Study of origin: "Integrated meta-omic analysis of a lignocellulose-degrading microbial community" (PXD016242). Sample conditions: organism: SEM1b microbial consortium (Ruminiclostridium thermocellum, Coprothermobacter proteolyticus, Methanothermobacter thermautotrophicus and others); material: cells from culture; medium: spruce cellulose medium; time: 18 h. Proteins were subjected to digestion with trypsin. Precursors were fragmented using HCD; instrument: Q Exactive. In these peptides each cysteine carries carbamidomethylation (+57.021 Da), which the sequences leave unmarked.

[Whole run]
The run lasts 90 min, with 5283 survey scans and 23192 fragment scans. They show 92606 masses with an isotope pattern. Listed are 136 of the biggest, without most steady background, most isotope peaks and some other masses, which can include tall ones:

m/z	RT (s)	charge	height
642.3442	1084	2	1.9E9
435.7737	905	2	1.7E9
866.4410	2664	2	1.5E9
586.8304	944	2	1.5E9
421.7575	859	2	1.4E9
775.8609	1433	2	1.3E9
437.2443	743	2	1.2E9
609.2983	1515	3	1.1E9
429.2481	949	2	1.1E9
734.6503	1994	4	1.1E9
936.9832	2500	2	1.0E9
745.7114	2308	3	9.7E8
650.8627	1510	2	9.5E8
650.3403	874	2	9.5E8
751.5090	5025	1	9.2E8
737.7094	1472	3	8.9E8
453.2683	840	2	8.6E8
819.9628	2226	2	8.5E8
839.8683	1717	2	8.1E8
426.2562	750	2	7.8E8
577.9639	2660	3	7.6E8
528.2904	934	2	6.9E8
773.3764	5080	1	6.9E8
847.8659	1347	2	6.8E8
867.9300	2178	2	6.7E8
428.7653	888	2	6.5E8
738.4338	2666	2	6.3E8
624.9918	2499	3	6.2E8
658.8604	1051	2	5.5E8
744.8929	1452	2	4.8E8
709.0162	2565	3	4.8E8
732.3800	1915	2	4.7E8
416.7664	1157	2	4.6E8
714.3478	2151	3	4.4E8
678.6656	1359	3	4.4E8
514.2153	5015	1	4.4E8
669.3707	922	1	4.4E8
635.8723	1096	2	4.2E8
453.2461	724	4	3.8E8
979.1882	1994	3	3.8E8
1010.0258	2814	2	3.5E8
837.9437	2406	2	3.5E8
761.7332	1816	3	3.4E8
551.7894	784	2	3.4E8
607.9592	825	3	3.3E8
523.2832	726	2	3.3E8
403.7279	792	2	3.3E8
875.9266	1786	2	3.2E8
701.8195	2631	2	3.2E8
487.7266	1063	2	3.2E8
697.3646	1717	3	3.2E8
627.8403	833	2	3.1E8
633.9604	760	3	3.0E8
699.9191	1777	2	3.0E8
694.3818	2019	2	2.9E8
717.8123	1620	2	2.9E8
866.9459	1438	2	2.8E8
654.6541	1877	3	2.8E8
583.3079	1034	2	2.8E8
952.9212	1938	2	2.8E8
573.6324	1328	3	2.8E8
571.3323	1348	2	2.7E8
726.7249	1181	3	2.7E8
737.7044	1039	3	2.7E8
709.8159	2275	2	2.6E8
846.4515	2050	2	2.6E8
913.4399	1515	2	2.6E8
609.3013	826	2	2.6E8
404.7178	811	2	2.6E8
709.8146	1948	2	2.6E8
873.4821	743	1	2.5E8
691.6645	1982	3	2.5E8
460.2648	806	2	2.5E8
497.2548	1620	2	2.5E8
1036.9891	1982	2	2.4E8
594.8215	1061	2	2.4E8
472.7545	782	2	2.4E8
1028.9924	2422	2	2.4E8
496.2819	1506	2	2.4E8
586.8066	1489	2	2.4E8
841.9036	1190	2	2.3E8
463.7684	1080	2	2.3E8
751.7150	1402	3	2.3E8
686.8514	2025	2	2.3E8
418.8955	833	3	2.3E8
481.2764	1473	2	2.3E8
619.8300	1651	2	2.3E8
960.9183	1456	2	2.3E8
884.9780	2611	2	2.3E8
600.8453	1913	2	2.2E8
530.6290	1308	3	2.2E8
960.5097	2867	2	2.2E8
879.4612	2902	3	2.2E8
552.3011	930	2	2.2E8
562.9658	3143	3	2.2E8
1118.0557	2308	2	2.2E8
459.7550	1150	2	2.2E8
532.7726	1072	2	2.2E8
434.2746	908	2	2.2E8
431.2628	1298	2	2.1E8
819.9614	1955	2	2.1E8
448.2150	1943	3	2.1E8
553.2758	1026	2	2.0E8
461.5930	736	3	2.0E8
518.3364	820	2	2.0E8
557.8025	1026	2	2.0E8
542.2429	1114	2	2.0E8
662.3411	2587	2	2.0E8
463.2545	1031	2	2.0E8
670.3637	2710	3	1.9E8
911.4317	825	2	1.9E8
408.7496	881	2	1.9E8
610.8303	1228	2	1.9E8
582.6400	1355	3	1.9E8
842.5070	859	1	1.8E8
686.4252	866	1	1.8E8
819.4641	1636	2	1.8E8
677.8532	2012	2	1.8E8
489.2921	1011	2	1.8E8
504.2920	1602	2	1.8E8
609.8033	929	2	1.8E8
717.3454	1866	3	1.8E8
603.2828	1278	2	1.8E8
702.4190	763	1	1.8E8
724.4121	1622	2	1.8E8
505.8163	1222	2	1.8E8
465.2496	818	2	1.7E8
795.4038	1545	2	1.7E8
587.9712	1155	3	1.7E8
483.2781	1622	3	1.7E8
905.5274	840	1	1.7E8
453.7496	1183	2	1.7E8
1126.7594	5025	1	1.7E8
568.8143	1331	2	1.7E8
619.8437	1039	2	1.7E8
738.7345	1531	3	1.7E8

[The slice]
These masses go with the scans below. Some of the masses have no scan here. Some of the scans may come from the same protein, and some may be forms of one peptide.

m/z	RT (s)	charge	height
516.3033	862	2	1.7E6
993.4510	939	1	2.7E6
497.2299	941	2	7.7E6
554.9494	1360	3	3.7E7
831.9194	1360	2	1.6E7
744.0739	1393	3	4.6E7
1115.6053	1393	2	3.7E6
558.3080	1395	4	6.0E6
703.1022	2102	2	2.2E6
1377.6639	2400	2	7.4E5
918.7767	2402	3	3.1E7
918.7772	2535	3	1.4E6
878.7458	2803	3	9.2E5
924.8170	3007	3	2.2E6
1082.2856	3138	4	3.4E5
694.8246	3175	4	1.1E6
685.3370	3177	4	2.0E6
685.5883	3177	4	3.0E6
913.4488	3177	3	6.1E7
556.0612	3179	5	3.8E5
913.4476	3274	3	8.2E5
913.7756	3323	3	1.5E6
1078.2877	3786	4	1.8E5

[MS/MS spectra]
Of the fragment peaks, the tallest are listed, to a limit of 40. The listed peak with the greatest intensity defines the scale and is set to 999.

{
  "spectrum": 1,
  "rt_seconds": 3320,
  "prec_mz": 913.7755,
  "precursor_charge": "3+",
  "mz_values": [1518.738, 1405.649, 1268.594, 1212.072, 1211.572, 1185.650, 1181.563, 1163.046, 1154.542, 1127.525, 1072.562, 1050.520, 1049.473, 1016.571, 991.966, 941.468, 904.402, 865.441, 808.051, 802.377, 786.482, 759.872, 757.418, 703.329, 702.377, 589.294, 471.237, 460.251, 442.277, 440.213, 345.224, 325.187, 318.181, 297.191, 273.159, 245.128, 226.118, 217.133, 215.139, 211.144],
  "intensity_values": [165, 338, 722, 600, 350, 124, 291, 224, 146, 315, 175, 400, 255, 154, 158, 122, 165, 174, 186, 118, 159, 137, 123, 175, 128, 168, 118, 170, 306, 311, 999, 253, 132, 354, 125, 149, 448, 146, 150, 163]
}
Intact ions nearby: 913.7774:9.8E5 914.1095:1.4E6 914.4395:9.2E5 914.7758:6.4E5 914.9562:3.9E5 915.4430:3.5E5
Ions assigned:
- int. FP-28, 217.133
- int. PAG, 226.118
- int. FP, 245.128
- b3, 318.181
- int. PAGV, 325.187
- y3, 345.224
- int. PAGVD, 440.213
- y4, 460.251
- y5, 589.294
- y6, 702.377
- y12(2+), 703.329
- y13(2+), 759.872
- y22(3+), 808.051
- y7, 865.441
- y17(2+), 991.966
- y18(2+), 1049.473
- y9, 1050.520
- y20(2+), 1127.525
- y21(2+), 1163.046
- y10, 1181.563
- y22(2+), 1211.572
- y22(2+)+i, 1212.072
- y11, 1268.594
- y12, 1405.649
- y13, 1518.738
Top hit: GIFPAGVDFTTDLHSMGQYIQ[Deamidated]DGLR
Match confidence: very strong, 99%
Protein: Glucose-6-phosphate isomerase (pgi, A3DBX9, Acetivibrio thermocellus)

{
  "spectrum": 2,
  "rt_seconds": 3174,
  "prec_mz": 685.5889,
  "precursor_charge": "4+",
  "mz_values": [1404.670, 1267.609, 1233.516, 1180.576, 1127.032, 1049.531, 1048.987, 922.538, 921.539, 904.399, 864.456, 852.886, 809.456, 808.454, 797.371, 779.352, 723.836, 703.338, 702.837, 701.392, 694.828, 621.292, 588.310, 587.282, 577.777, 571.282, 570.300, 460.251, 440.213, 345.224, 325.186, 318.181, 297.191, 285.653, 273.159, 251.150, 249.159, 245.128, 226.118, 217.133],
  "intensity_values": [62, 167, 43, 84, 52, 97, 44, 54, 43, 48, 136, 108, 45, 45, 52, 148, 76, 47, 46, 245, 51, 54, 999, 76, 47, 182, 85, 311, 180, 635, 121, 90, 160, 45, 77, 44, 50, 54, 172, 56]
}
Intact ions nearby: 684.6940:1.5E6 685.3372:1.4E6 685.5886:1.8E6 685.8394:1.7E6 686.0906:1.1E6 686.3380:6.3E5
Ions assigned:
- int. FP-28, 217.133
- int. PAG, 226.118
- int. FP, 245.128
- int. LH, 251.150
- y5-18(2+), 285.653
- b3, 318.181
- int. PAGV, 325.186
- y3, 345.224
- int. PAGVD, 440.213
- y4, 460.251
- y5-18, 570.300
- y5-17, 571.282
- int. PAGVDF, 587.282
- y5, 588.310
- y6, 701.392
- y12(2+), 702.837
- y12(2+)+i, 703.338
- y7, 864.456
- y18(2+), 1048.987
- y9, 1049.531
- y20(2+), 1127.032
- y10, 1180.576
- y11, 1267.609
- y12, 1404.670
Top hit: GIFPAGVDFTTDLHSMGQYIQDGLR selected as M+1
Match confidence: very strong, 99%
Protein: Glucose-6-phosphate isomerase (pgi, A3DBX9, Acetivibrio thermocellus)

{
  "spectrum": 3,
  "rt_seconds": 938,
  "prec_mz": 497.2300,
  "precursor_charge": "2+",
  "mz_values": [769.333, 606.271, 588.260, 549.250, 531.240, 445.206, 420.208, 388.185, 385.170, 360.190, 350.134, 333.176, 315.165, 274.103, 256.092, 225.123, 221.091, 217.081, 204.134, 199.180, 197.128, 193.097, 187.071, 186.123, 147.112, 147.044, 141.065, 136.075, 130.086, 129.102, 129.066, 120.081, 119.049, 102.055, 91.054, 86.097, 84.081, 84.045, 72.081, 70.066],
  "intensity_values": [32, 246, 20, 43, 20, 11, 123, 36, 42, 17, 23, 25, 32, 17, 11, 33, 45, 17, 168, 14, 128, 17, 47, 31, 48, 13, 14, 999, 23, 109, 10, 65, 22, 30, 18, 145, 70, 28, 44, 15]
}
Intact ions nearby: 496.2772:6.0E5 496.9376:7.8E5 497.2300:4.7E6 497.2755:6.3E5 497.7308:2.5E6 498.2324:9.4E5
Ions assigned:
- a1, 84.045
- immonium K-17, 84.081
- immonium L/I, 86.097
- immonium E, 102.055
- y1-18, 129.102
- y1-17, 130.086
- immonium Y, 136.075
- y1, 147.112
- y2-18, 186.123
- int. GE, 187.071
- int. YG-28, 193.097
- a2, 197.128
- y2, 204.134
- int. ES, 217.081
- int. YG, 221.091
- b2, 225.123
- int. GES-18, 256.092
- int. GES, 274.103
- y3-18, 315.165
- y3, 333.176
- int. YGE, 350.134
- a3, 360.190
- y7(2+), 385.170
- b3, 388.185
- y4, 420.208
- b4, 445.206
- y5-18, 531.240
- y5, 549.250
- y6-18, 588.260
- y6, 606.271
- y7, 769.333
Top hit: [Gln->pyro-Glu]-QLYGESEGK
Match confidence: very strong, 99%
Protein: Glucose-6-phosphate isomerase (pgi, A3DBX9, Acetivibrio thermocellus)

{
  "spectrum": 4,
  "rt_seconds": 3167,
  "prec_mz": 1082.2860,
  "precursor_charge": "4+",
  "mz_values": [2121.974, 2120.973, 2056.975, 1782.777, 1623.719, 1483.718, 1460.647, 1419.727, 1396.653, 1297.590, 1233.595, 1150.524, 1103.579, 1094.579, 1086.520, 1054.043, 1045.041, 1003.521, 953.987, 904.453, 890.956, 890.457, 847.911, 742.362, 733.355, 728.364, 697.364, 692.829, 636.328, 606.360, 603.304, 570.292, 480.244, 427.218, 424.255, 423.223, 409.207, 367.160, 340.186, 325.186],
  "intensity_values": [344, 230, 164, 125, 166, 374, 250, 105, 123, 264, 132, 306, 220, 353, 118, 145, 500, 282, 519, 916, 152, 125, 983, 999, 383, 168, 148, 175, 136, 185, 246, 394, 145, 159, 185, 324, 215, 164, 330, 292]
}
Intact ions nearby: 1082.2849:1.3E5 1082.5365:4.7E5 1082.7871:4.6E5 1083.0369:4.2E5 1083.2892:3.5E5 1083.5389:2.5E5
Ions assigned:
- int. PNL, 325.186
- int. PEL, 340.186
- y3, 423.223
- int. VPNL, 424.255
- int. TVPE, 427.218
- y4, 570.292
- b18(3+), 603.304
- b19(3+), 636.328
- b14(2+), 692.829
- b7, 733.355
- b15(2+), 742.362
- b17(2+), 847.911
- b18(2+), 904.453
- b19(2+), 953.987
- b20(2+), 1003.521
- b21-18(2+), 1045.041
- b21(2+), 1054.043
- y9-64, 1086.520
- b22-18(2+), 1094.579
- b22(2+), 1103.579
- y9, 1150.524
- y10-64, 1233.595
- y10, 1297.590
- y11-64, 1396.653
- b15-64, 1419.727
- y11, 1460.647
- b15, 1483.718
- y12, 1623.719
- y17-64, 2056.975
- y17, 2120.973
- y17+i, 2121.974
Top hit: KAM[Oxidation]EGTVLAHTDGGVPNLVVTVPELSAYYFGNM[Oxidation]VYFFEK
Match confidence: strong, 90%
Protein: Glucose-6-phosphate isomerase (pgi, A3DBX9, Acetivibrio thermocellus)

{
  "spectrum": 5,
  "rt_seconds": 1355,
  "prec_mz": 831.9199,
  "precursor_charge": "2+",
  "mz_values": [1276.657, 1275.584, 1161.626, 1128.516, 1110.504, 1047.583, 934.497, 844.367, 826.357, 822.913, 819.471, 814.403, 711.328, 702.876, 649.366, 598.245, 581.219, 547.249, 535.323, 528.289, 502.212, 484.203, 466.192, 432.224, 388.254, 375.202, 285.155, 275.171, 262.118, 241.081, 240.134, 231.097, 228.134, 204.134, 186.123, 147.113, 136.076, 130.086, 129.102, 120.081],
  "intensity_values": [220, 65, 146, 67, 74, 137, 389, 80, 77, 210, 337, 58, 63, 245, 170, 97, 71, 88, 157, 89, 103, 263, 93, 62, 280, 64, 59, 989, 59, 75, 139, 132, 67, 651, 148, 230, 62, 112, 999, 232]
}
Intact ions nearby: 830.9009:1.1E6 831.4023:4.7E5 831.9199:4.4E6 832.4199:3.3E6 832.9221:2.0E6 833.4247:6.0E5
Ions assigned:
- immonium F, 120.081
- y1-18, 129.102
- y1-17, 130.086
- y1, 147.113
- y2-18, 186.123
- y2, 204.134
- int. NL, 228.134
- a2, 231.097
- b2-18, 241.081
- int. NF, 262.118
- y3, 275.171
- int. GLN, 285.155
- int. LNF, 375.202
- y4, 388.254
- int. GLNF, 432.224
- b4-18, 484.203
- b4, 502.212
- y5, 535.323
- b5-18, 598.245
- y6, 649.366
- y13(2+), 702.876
- b6-18, 711.328
- y8, 819.471
- prec-18(2+), 822.913
- b7-18, 826.357
- b7, 844.367
- y9, 934.497
- y10, 1047.583
- b10-18, 1110.504
- b10, 1128.516
- y11, 1161.626
- b11, 1275.584
- y12, 1276.657
Top hit: EEKDNLDGLNFIAGK
Match confidence: very strong, 99%
Protein: Glucose-6-phosphate isomerase (pgi, A3DBX9, Acetivibrio thermocellus)

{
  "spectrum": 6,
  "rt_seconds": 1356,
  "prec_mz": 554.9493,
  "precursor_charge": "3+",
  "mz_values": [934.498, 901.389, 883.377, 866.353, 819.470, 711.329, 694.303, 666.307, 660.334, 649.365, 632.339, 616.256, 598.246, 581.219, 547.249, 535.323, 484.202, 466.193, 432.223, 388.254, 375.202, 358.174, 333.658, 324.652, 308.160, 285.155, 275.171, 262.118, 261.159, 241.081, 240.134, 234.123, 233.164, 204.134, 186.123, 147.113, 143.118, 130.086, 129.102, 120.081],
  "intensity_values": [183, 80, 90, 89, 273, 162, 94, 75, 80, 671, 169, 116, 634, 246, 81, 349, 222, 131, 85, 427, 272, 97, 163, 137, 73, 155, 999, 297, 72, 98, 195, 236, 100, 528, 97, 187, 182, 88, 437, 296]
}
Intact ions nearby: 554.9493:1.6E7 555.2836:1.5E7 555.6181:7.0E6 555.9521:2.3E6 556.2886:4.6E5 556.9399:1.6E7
The same neutral mass as scan 5, at another charge and at about the same time. The peaks in common include that scan's y1, y2, y3, y4, y5, y6, y8 and y9.
Ions assigned:
- immonium F, 120.081
- y1-18, 129.102
- y1-17, 130.086
- y1, 147.113
- y2-18, 186.123
- y2, 204.134
- int. FI-28, 233.164
- int. NF-28, 234.123
- b2-18, 241.081
- int. FI, 261.159
- int. NF, 262.118
- y3, 275.171
- int. GLN, 285.155
- int. KDN, 358.174
- int. LNF, 375.202
- y4, 388.254
- int. GLNF, 432.223
- b4-18, 484.202
- y5, 535.323
- b5-18, 598.246
- b5, 616.256
- y6-17, 632.339
- y6, 649.365
- b6-18, 711.329
- y8, 819.470
- b8-18, 883.377
- b8, 901.389
- y9, 934.498
Top hit: EEKDNLDGLNFIAGK
Match confidence: very strong, 99%
Protein: Glucose-6-phosphate isomerase (pgi, A3DBX9, Acetivibrio thermocellus)

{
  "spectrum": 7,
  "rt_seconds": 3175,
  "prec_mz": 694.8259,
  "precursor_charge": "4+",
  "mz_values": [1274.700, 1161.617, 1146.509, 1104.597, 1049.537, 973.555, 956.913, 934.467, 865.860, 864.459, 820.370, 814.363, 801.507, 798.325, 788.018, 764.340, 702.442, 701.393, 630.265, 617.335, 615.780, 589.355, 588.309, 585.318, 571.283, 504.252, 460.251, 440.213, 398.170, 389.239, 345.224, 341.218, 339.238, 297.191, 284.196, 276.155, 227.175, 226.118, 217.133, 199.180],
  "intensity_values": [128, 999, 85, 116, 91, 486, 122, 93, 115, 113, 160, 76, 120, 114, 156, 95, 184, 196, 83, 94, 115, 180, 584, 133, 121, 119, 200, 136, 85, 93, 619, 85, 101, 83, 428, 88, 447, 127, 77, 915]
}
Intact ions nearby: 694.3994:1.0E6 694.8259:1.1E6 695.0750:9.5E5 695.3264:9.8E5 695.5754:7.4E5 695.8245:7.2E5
Ions assigned:
- int. PAG, 226.118
- y3, 345.224
- int. PAGVD, 440.213
- y4, 460.251
- y5-17, 571.283
- y5, 588.309
- y6, 701.393
- y20(3+), 764.340
- y21(3+), 788.018
- y22(3+), 820.370
- y7, 864.459
- b18(2+), 956.913
- y9, 1049.537
Top hit: GIFPAGVDFTTDLHSMGQYIQDGLR plus a potassium ion in place of a proton (+37.956 Da), site not determined
Match confidence: weak, 40%
Also possible: something else [weak, 60%]
Protein: Glucose-6-phosphate isomerase (pgi, A3DBX9, Acetivibrio thermocellus), if the peptide is right

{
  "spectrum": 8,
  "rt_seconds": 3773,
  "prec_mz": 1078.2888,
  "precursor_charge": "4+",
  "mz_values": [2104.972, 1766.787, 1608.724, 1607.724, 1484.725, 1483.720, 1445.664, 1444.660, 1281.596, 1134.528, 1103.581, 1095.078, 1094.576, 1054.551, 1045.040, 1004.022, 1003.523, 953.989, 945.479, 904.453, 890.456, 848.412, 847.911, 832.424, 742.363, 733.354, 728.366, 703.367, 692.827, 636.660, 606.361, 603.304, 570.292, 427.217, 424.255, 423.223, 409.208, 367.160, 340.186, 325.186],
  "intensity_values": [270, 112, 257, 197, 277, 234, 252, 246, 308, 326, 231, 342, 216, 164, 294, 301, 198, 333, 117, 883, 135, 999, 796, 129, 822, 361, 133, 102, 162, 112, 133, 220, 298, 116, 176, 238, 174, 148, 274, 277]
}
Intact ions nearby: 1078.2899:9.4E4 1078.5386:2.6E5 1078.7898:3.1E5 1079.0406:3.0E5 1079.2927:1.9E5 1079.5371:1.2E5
Against scan 4, this peptide measures about 15.99 Da lighter. Shared peaks include scan 4's b17(2+), b18(2+), b18(3+), b19(2+), b20(2+), b22(2+), y3 and y4. Shifted by that mass: that scan's y9 to 1134.528, y10 to 1281.596, y11 to 1444.660, y12 to 1607.724, y17 to 2104.972.
Ions assigned:
- int. PNL, 325.186
- int. PEL, 340.186
- y3, 423.223
- int. VPNL, 424.255
- int. TVPE, 427.217
- y4, 570.292
- b18(3+), 603.304
- b14(2+), 692.827
- b7, 733.354
- b15(2+), 742.363
- y6, 832.424
- b17(2+), 847.911
- b17(2+)+i, 848.412
- b18(2+), 904.453
- b19-17(2+), 945.479
- b19(2+), 953.989
- b20(2+), 1003.523
- b20(2+)+i, 1004.022
- b21-18(2+), 1045.040
- b22-18(2+), 1094.576
- b22-18(2+)+i, 1095.078
- b22(2+), 1103.581
- y9, 1134.528
- y10, 1281.596
- y11, 1444.660
- y11+i, 1445.664
- b15, 1483.720
- b15+i, 1484.725
- y12, 1607.724
- y12+i, 1608.724
- y17, 2104.972
Top hit: KAM[Oxidation]EGTVLAHTDGGVPNLVVTVPELSAYYFGNMVYFFEK
Match confidence: strong, 90%
Protein: Glucose-6-phosphate isomerase (pgi, A3DBX9, Acetivibrio thermocellus)

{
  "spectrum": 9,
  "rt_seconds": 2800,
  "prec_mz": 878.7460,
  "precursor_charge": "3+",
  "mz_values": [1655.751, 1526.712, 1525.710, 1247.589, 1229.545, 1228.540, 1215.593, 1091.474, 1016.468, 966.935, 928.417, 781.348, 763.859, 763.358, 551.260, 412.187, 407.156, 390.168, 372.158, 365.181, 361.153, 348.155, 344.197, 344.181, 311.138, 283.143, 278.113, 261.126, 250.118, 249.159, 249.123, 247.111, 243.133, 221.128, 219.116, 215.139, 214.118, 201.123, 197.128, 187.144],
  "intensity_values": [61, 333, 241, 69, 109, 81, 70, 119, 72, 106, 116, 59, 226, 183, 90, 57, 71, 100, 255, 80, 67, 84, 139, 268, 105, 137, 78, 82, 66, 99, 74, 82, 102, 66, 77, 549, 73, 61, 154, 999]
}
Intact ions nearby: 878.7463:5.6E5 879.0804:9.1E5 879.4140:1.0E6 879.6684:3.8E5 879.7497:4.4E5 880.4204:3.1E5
Ions assigned:
- a2, 187.144
- b2-18, 197.128
- int. SL, 201.123
- int. VN, 214.118
- b2, 215.139
- int. M[Oxidation]V-28, 219.116
- int. FT-28, 221.128
- int. IE, 243.133
- int. M[Oxidation]V, 247.111
- int. FT, 249.123
- int. NY-28, 250.118
- int. IM[Oxidation], 261.126
- int. NY, 278.113
- int. YF-28, 283.143
- int. YF, 311.138
- b3, 344.181
- y2-17, 348.155
- int. M[Oxidation]VN, 361.153
- y2, 365.181
- int. EIM[Oxidation]-18, 372.158
- int. EIM[Oxidation], 390.168
- int. NYE, 407.156
- int. YFT, 412.187
- y3, 551.260
- y11(2+), 763.358
- b13-17(2+), 763.859
- y5, 781.348
- y6, 928.417
- y7, 1091.474
- y8, 1228.540
- y8+i, 1229.545
- y11, 1525.710
- b13-17, 1526.712
Top hit: TIEIM[Oxidation]VNYEPSLHYFTEWW[Dioxidation]K
Match confidence: weak, 40%
Also possible: something else [weak, 60%]
Protein: Glucose-6-phosphate isomerase (pgi, A3DBX9, Acetivibrio thermocellus), if the peptide is right

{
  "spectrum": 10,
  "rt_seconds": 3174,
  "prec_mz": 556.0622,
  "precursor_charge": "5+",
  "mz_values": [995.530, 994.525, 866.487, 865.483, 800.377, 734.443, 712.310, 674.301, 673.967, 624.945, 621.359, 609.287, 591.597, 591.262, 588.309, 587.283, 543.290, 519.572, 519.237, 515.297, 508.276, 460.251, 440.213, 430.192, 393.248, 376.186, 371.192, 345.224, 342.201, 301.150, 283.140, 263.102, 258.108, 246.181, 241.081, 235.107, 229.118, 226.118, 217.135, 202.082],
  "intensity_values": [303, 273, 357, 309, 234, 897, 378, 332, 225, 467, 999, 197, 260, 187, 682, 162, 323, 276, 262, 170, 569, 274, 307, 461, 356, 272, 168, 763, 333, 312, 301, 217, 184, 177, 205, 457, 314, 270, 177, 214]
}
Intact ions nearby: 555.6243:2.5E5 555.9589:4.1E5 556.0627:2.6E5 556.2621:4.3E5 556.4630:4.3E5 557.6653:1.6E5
Ions assigned:
- int. PAG, 226.118
- y3, 345.224
- int. PAGVD, 440.213
- y4, 460.251
- a6, 515.297
- b6, 543.290
- int. PAGVDF, 587.283
- y5, 588.309
- y15(3+), 591.262
- y15(3+)+i, 591.597
- y16(3+), 624.945
- y17(3+), 673.967
- y17(3+)+i, 674.301
- y18(3+), 712.310
Top hit: GIFPAGVDFTTDLHSMGQYIQDGLR + a potassium ion in place of a proton (+37.956 Da) (site open)
Match confidence: weak, 40%
Also possible: something else [weak, 60%]
Protein: Glucose-6-phosphate isomerase (pgi, A3DBX9, Acetivibrio thermocellus), if the peptide is right

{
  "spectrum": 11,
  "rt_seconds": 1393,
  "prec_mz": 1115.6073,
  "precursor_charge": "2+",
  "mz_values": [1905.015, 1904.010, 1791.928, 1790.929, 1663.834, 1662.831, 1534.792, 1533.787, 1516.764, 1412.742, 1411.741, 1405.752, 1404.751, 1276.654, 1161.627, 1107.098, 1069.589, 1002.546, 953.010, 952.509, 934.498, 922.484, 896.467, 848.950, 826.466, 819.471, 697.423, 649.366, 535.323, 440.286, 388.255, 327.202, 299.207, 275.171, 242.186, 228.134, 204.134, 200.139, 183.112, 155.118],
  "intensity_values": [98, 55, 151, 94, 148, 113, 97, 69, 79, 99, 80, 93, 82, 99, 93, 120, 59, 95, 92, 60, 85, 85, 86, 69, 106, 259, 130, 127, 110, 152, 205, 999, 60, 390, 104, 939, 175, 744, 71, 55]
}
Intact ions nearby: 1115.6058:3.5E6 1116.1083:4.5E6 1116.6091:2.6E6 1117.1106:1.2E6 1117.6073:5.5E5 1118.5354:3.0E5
Relative to scan 6, this peptide measures about 567.37 Da heavier. The peaks in common include that scan's y2, y3, y4, y5, y6, y8 and y9.
Ions assigned:
- a2, 200.139
- y2, 204.134
- b2, 228.134
- int. IK, 242.186
- y3, 275.171
- a3, 299.207
- b3, 327.202
- y4, 388.255
- b4, 440.286
- y5, 535.323
- y6, 649.366
- b6, 697.423
- y8, 819.471
- b7, 826.466
- y9, 934.498
- y17(2+), 952.509
- y17(2+)+i, 953.010
- b9, 1069.589
- prec-17(2+), 1107.098
- y11, 1161.627
- y12, 1276.654
- y13, 1404.751
- y13+i, 1405.752
- b12, 1411.741
- b12+i, 1412.742
- y14-17, 1516.764
- y14, 1533.787
- y14+i, 1534.792
- y15, 1662.831
- y15+i, 1663.834
- y16, 1790.929
- y16+i, 1791.928
- y17, 1904.010
- y17+i, 1905.015
Top hit: NIVIKEEKDNLDGLNFIAGK
Match confidence: very strong, 99%
Protein: Glucose-6-phosphate isomerase (pgi, A3DBX9, Acetivibrio thermocellus)

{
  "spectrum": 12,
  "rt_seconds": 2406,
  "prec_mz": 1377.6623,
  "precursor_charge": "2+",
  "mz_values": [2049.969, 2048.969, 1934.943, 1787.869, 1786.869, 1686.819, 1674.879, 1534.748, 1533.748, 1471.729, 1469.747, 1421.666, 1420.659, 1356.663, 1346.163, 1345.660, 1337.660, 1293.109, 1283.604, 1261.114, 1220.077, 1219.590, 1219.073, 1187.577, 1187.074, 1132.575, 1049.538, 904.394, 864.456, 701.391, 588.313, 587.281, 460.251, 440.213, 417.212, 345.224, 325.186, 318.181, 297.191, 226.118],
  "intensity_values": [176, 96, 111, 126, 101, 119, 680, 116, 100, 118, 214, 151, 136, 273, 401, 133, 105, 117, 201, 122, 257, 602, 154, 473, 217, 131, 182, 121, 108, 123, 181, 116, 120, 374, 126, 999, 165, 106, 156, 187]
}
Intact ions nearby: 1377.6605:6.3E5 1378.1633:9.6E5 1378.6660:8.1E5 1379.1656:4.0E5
Compared with scan 1, the neutral mass is about 15.01 Da heavier. The peaks in common include that scan's b3, y3 and y4. Shifted by that mass, divided by the ion's charge: scan 1's y11 to 1283.604, y12 to 1420.659, y13 to 1533.748, y22(2+) to 1219.073.
Ions assigned:
- int. PAG, 226.118
- b3, 318.181
- int. PAGV, 325.186
- y3, 345.224
- int. PAGVD, 440.213
- y4, 460.251
- int. PAGVDF, 587.281
- y5, 588.313
- y6, 701.391
- y7, 864.456
- y9, 1049.538
- y10-64, 1132.575
- y22-64(2+), 1187.074
- y22-64(2+)+i, 1187.577
- y22(2+), 1219.073
- y11, 1283.604
- prec-64(2+), 1345.660
- prec-64(2+)+i, 1346.163
- y12-64, 1356.663
- y12, 1420.659
- y12+i, 1421.666
- y13-64, 1469.747
- b14, 1471.729
- y13, 1533.748
- y13+i, 1534.748
- y16-64, 1786.869
- y16-64+i, 1787.869
- y18-64, 2048.969
- y18-64+i, 2049.969
Top hit: GIFPAGVDFTTDLHSM[Oxidation]GQYIQDGLR
Match confidence: strong, 90%
Protein: Glucose-6-phosphate isomerase (pgi, A3DBX9, Acetivibrio thermocellus)

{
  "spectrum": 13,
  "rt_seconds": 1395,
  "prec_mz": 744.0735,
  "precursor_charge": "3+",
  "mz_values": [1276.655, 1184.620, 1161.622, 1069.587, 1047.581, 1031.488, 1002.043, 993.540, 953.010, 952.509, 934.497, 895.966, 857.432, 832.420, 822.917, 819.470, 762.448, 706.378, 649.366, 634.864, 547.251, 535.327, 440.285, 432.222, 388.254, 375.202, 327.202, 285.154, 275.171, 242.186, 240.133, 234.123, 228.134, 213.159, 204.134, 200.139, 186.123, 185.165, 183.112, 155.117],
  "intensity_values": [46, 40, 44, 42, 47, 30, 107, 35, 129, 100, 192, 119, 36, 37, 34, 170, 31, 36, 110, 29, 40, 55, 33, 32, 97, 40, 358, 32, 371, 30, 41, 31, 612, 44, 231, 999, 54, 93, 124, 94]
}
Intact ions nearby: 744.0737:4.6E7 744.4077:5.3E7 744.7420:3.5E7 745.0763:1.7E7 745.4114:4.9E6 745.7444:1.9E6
The same neutral mass as scan 11, at another charge and at about the same time. The peaks in common include that scan's y4, y5, y6, y8, y9, y11, y12 and y17(2+).
Ions assigned:
- int. IV-28, 185.165
- y2-18, 186.123
- a2, 200.139
- y2, 204.134
- int. IV, 213.159
- b2, 228.134
- int. IK, 242.186
- y3, 275.171
- int. GLN, 285.154
- b3, 327.202
- int. LNF, 375.202
- y4, 388.254
- int. GLNF, 432.222
- b4, 440.285
- y5, 535.327
- y6, 649.366
- b12(2+), 706.378
- y7, 762.448
- y8, 819.470
- y15-18(2+), 822.917
- y16(2+), 895.966
- y9, 934.497
- y17(2+), 952.509
- y17(2+)+i, 953.010
- y18(2+), 1002.043
- y10, 1047.581
- b9, 1069.587
- y11, 1161.622
- y12, 1276.655
Top hit: NIVIKEEKDNLDGLNFIAGK
Match confidence: very strong, 99%
Protein: Glucose-6-phosphate isomerase (pgi, A3DBX9, Acetivibrio thermocellus)

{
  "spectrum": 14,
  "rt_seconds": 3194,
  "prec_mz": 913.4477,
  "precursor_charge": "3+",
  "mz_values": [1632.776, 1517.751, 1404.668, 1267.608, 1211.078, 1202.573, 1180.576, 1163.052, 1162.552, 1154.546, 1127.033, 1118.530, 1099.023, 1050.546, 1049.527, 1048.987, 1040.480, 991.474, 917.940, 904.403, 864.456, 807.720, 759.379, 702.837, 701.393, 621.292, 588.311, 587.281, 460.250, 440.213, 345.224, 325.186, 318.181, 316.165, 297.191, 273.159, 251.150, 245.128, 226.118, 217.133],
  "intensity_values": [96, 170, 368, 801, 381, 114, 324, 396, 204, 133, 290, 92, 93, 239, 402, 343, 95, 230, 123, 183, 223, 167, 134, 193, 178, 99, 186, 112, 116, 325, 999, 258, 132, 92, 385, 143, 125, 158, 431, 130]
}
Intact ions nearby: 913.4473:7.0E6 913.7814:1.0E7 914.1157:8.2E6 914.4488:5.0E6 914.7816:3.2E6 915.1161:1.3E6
Relative to scan 1, this peptide measures about 0.98 Da lighter. The peaks in common include that scan's b3, y3 and y4. Moved by the same mass: that scan's y5 to 588.311, y6 to 701.393, y7 to 864.456, y9 to 1049.527, y10 to 1180.576.
Ions assigned:
- int. FP-28, 217.133
- int. PAG, 226.118
- int. FP, 245.128
- int. LH, 251.150
- int. FPA, 316.165
- b3, 318.181
- int. PAGV, 325.186
- y3, 345.224
- int. PAGVD, 440.213
- y4, 460.250
- int. PAGVDF, 587.281
- y5, 588.311
- y6, 701.393
- y12(2+), 702.837
- y13(2+), 759.379
- y22(3+), 807.720
- y7, 864.456
- y16(2+), 917.940
- y17(2+), 991.474
- y18-17(2+), 1040.480
- y18(2+), 1048.987
- y9, 1049.527
- y20(2+), 1127.033
- y21(2+), 1162.552
- y21(2+)+i, 1163.052
- y10, 1180.576
- y22-17(2+), 1202.573
- y22(2+), 1211.078
- y11, 1267.608
- y12, 1404.668
- y13, 1517.751
- y14, 1632.776
Top hit: GIFPAGVDFTTDLHSMGQYIQDGLR
Match confidence: very strong, 99%
Protein: Glucose-6-phosphate isomerase (pgi, A3DBX9, Acetivibrio thermocellus)

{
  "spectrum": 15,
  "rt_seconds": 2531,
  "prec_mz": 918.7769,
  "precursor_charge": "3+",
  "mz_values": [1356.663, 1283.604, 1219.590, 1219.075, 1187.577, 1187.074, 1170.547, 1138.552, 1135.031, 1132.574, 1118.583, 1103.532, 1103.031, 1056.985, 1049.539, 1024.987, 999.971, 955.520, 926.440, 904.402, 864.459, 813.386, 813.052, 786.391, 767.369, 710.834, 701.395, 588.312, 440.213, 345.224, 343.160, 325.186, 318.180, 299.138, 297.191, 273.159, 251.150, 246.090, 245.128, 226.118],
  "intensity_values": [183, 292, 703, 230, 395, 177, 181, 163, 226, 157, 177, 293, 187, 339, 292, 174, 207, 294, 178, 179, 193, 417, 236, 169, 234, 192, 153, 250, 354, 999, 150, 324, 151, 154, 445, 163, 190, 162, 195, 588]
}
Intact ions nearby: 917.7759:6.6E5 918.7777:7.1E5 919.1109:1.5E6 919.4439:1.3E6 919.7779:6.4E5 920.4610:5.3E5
Same neutral mass as scan 12, in a different charge state, but 2 min later. Recurring here: scan 12's b3, y3, y5, y6, y7, y9, y11 and y22(2+).
Ions assigned:
- int. PAG, 226.118
- b3, 318.180
- int. PAGV, 325.186
- int. AGVD, 343.160
- y3, 345.224
- int. PAGVD, 440.213
- y5, 588.312
- y6, 701.395
- y12(2+), 710.834
- y13(2+), 767.369
- y22(3+), 813.052
- y22(3+)+i, 813.386
- y7, 864.459
- y18-64(2+), 1024.987
- y9, 1049.539
- y18(2+), 1056.985
- y20-64(2+), 1103.031
- y20-64(2+)+i, 1103.532
- y10-64, 1132.574
- y20(2+), 1135.031
- y21-64(2+), 1138.552
- y21(2+), 1170.547
- y22-64(2+), 1187.074
- y22-64(2+)+i, 1187.577
- y22(2+), 1219.075
- y11, 1283.604
- y12-64, 1356.663
Top hit: GIFPAGVDFTTDLHSM[Oxidation]GQYIQDGLR
Match confidence: very strong, 99%
Protein: Glucose-6-phosphate isomerase (pgi, A3DBX9, Acetivibrio thermocellus)

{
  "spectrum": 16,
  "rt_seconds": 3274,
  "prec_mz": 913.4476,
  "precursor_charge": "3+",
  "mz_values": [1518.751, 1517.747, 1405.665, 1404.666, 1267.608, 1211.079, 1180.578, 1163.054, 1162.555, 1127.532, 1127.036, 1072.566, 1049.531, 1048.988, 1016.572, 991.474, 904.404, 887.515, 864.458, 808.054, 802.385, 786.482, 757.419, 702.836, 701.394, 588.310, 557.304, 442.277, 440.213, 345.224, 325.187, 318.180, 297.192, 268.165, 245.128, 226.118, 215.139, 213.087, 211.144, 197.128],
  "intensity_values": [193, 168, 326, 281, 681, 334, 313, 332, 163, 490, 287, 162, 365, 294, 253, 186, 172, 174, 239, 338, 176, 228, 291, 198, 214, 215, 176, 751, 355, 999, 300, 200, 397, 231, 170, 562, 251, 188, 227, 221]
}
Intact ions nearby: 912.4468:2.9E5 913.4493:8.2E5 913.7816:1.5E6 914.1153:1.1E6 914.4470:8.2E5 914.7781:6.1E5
The same precursor as scan 14. Recurring here: that scan's y12, y12(2+), y13, y17(2+), y18(2+), y20(2+), y21(2+) and y22(2+).
Ions assigned:
- int. PAG, 226.118
- int. FP, 245.128
- b3, 318.180
- int. PAGV, 325.187
- y3, 345.224
- int. PAGVD, 440.213
- y5, 588.310
- y6, 701.394
- y12(2+), 702.836
- y7, 864.458
- y17(2+), 991.474
- y18(2+), 1048.988
- y9, 1049.531
- y20(2+), 1127.036
- y20(2+)+i, 1127.532
- y21(2+), 1162.555
- y21(2+)+i, 1163.054
- y10, 1180.578
- y22(2+), 1211.079
- y11, 1267.608
- y12, 1404.666
- y12+i, 1405.665
- y13, 1517.747
- y13+i, 1518.751
Top hit: GIFPAGVDFTTDLHSMGQYIQDGLR
Match confidence: very strong, 99%
Protein: Glucose-6-phosphate isomerase (pgi, A3DBX9, Acetivibrio thermocellus)

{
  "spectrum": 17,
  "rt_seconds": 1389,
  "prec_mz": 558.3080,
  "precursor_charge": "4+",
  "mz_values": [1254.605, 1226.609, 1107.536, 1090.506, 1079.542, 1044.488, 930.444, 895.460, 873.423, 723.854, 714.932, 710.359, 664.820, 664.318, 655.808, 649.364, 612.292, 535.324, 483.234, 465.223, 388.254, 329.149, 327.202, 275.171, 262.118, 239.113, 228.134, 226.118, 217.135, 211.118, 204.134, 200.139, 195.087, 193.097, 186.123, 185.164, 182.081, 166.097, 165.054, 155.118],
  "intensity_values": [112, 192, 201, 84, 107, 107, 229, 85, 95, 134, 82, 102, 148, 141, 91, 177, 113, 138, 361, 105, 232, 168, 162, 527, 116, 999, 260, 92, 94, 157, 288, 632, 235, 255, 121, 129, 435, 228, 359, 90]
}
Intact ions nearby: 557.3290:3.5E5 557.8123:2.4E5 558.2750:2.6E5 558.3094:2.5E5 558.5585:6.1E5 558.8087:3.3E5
The same neutral mass as scan 11, in a different charge state and at about the same time. The peaks in common include that scan's b2, b3, y2, y3, y4, y5 and y6.
Ions assigned:
- y2-18, 186.123
- a2, 200.139
- y2, 204.134
- b2, 228.134
- y3, 275.171
- b3, 327.202
- y4, 388.254
- y5, 535.324
- y6, 649.364
Top hit: NIVIKEEKDNLDGLNFIAGK
Match confidence: strong, 90%
Protein: Glucose-6-phosphate isomerase (pgi, A3DBX9, Acetivibrio thermocellus)

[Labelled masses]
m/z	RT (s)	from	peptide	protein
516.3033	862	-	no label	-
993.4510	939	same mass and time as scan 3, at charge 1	[Gln->pyro-Glu]-QLYGESEGK	pgi
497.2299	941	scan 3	[Gln->pyro-Glu]-QLYGESEGK	pgi
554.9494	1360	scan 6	EEKDNLDGLNFIAGK	pgi
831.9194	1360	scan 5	EEKDNLDGLNFIAGK	pgi
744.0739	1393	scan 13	NIVIKEEKDNLDGLNFIAGK	pgi
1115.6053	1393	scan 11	NIVIKEEKDNLDGLNFIAGK	pgi
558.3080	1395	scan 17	NIVIKEEKDNLDGLNFIAGK	pgi
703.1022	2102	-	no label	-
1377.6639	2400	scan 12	GIFPAGVDFTTDLHSM[Oxidation]GQYIQDGLR	pgi
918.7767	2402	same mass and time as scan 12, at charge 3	GIFPAGVDFTTDLHSM[Oxidation]GQYIQDGLR	pgi
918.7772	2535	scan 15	GIFPAGVDFTTDLHSM[Oxidation]GQYIQDGLR	pgi
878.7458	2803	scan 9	TIEIM[Oxidation]VNYEPSLHYFTEWW[Dioxidation]K (only a guess)	pgi, if the peptide is right
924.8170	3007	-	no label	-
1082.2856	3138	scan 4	KAM[Oxidation]EGTVLAHTDGGVPNLVVTVPELSAYYFGNM[Oxidation]VYFFEK	pgi
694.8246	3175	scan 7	GIFPAGVDFTTDLHSMGQYIQDGLR plus a potassium ion in place of a proton (+37.956 Da), site not determined (only a guess)	pgi, if the peptide is right
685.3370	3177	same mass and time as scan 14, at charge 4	GIFPAGVDFTTDLHSMGQYIQDGLR	pgi
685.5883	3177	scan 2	GIFPAGVDFTTDLHSMGQYIQDGLR selected as M+1	pgi
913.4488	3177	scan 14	GIFPAGVDFTTDLHSMGQYIQDGLR	pgi
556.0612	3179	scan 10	GIFPAGVDFTTDLHSMGQYIQDGLR with a potassium ion in place of a proton (+37.956 Da) (unlocalised) (only a guess)	pgi, if the peptide is right
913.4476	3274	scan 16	GIFPAGVDFTTDLHSMGQYIQDGLR	pgi
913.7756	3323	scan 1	GIFPAGVDFTTDLHSMGQYIQ[Deamidated]DGLR	pgi
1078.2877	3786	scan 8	KAM[Oxidation]EGTVLAHTDGGVPNLVVTVPELSAYYFGNMVYFFEK	pgi

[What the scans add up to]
- Scans 1, 2, 3, 4, 5, 6, 8, 11, 12, 13, 14, 15, 16 and 17: 5 peptides of Glucose-6-phosphate isomerase (pgi, A3DBX9, Acetivibrio thermocellus). These scans cover residues 286-294, 298-322, 337-356 and 364-402 of its 448 residues. Scans 7, 9 and 10 may belong here too.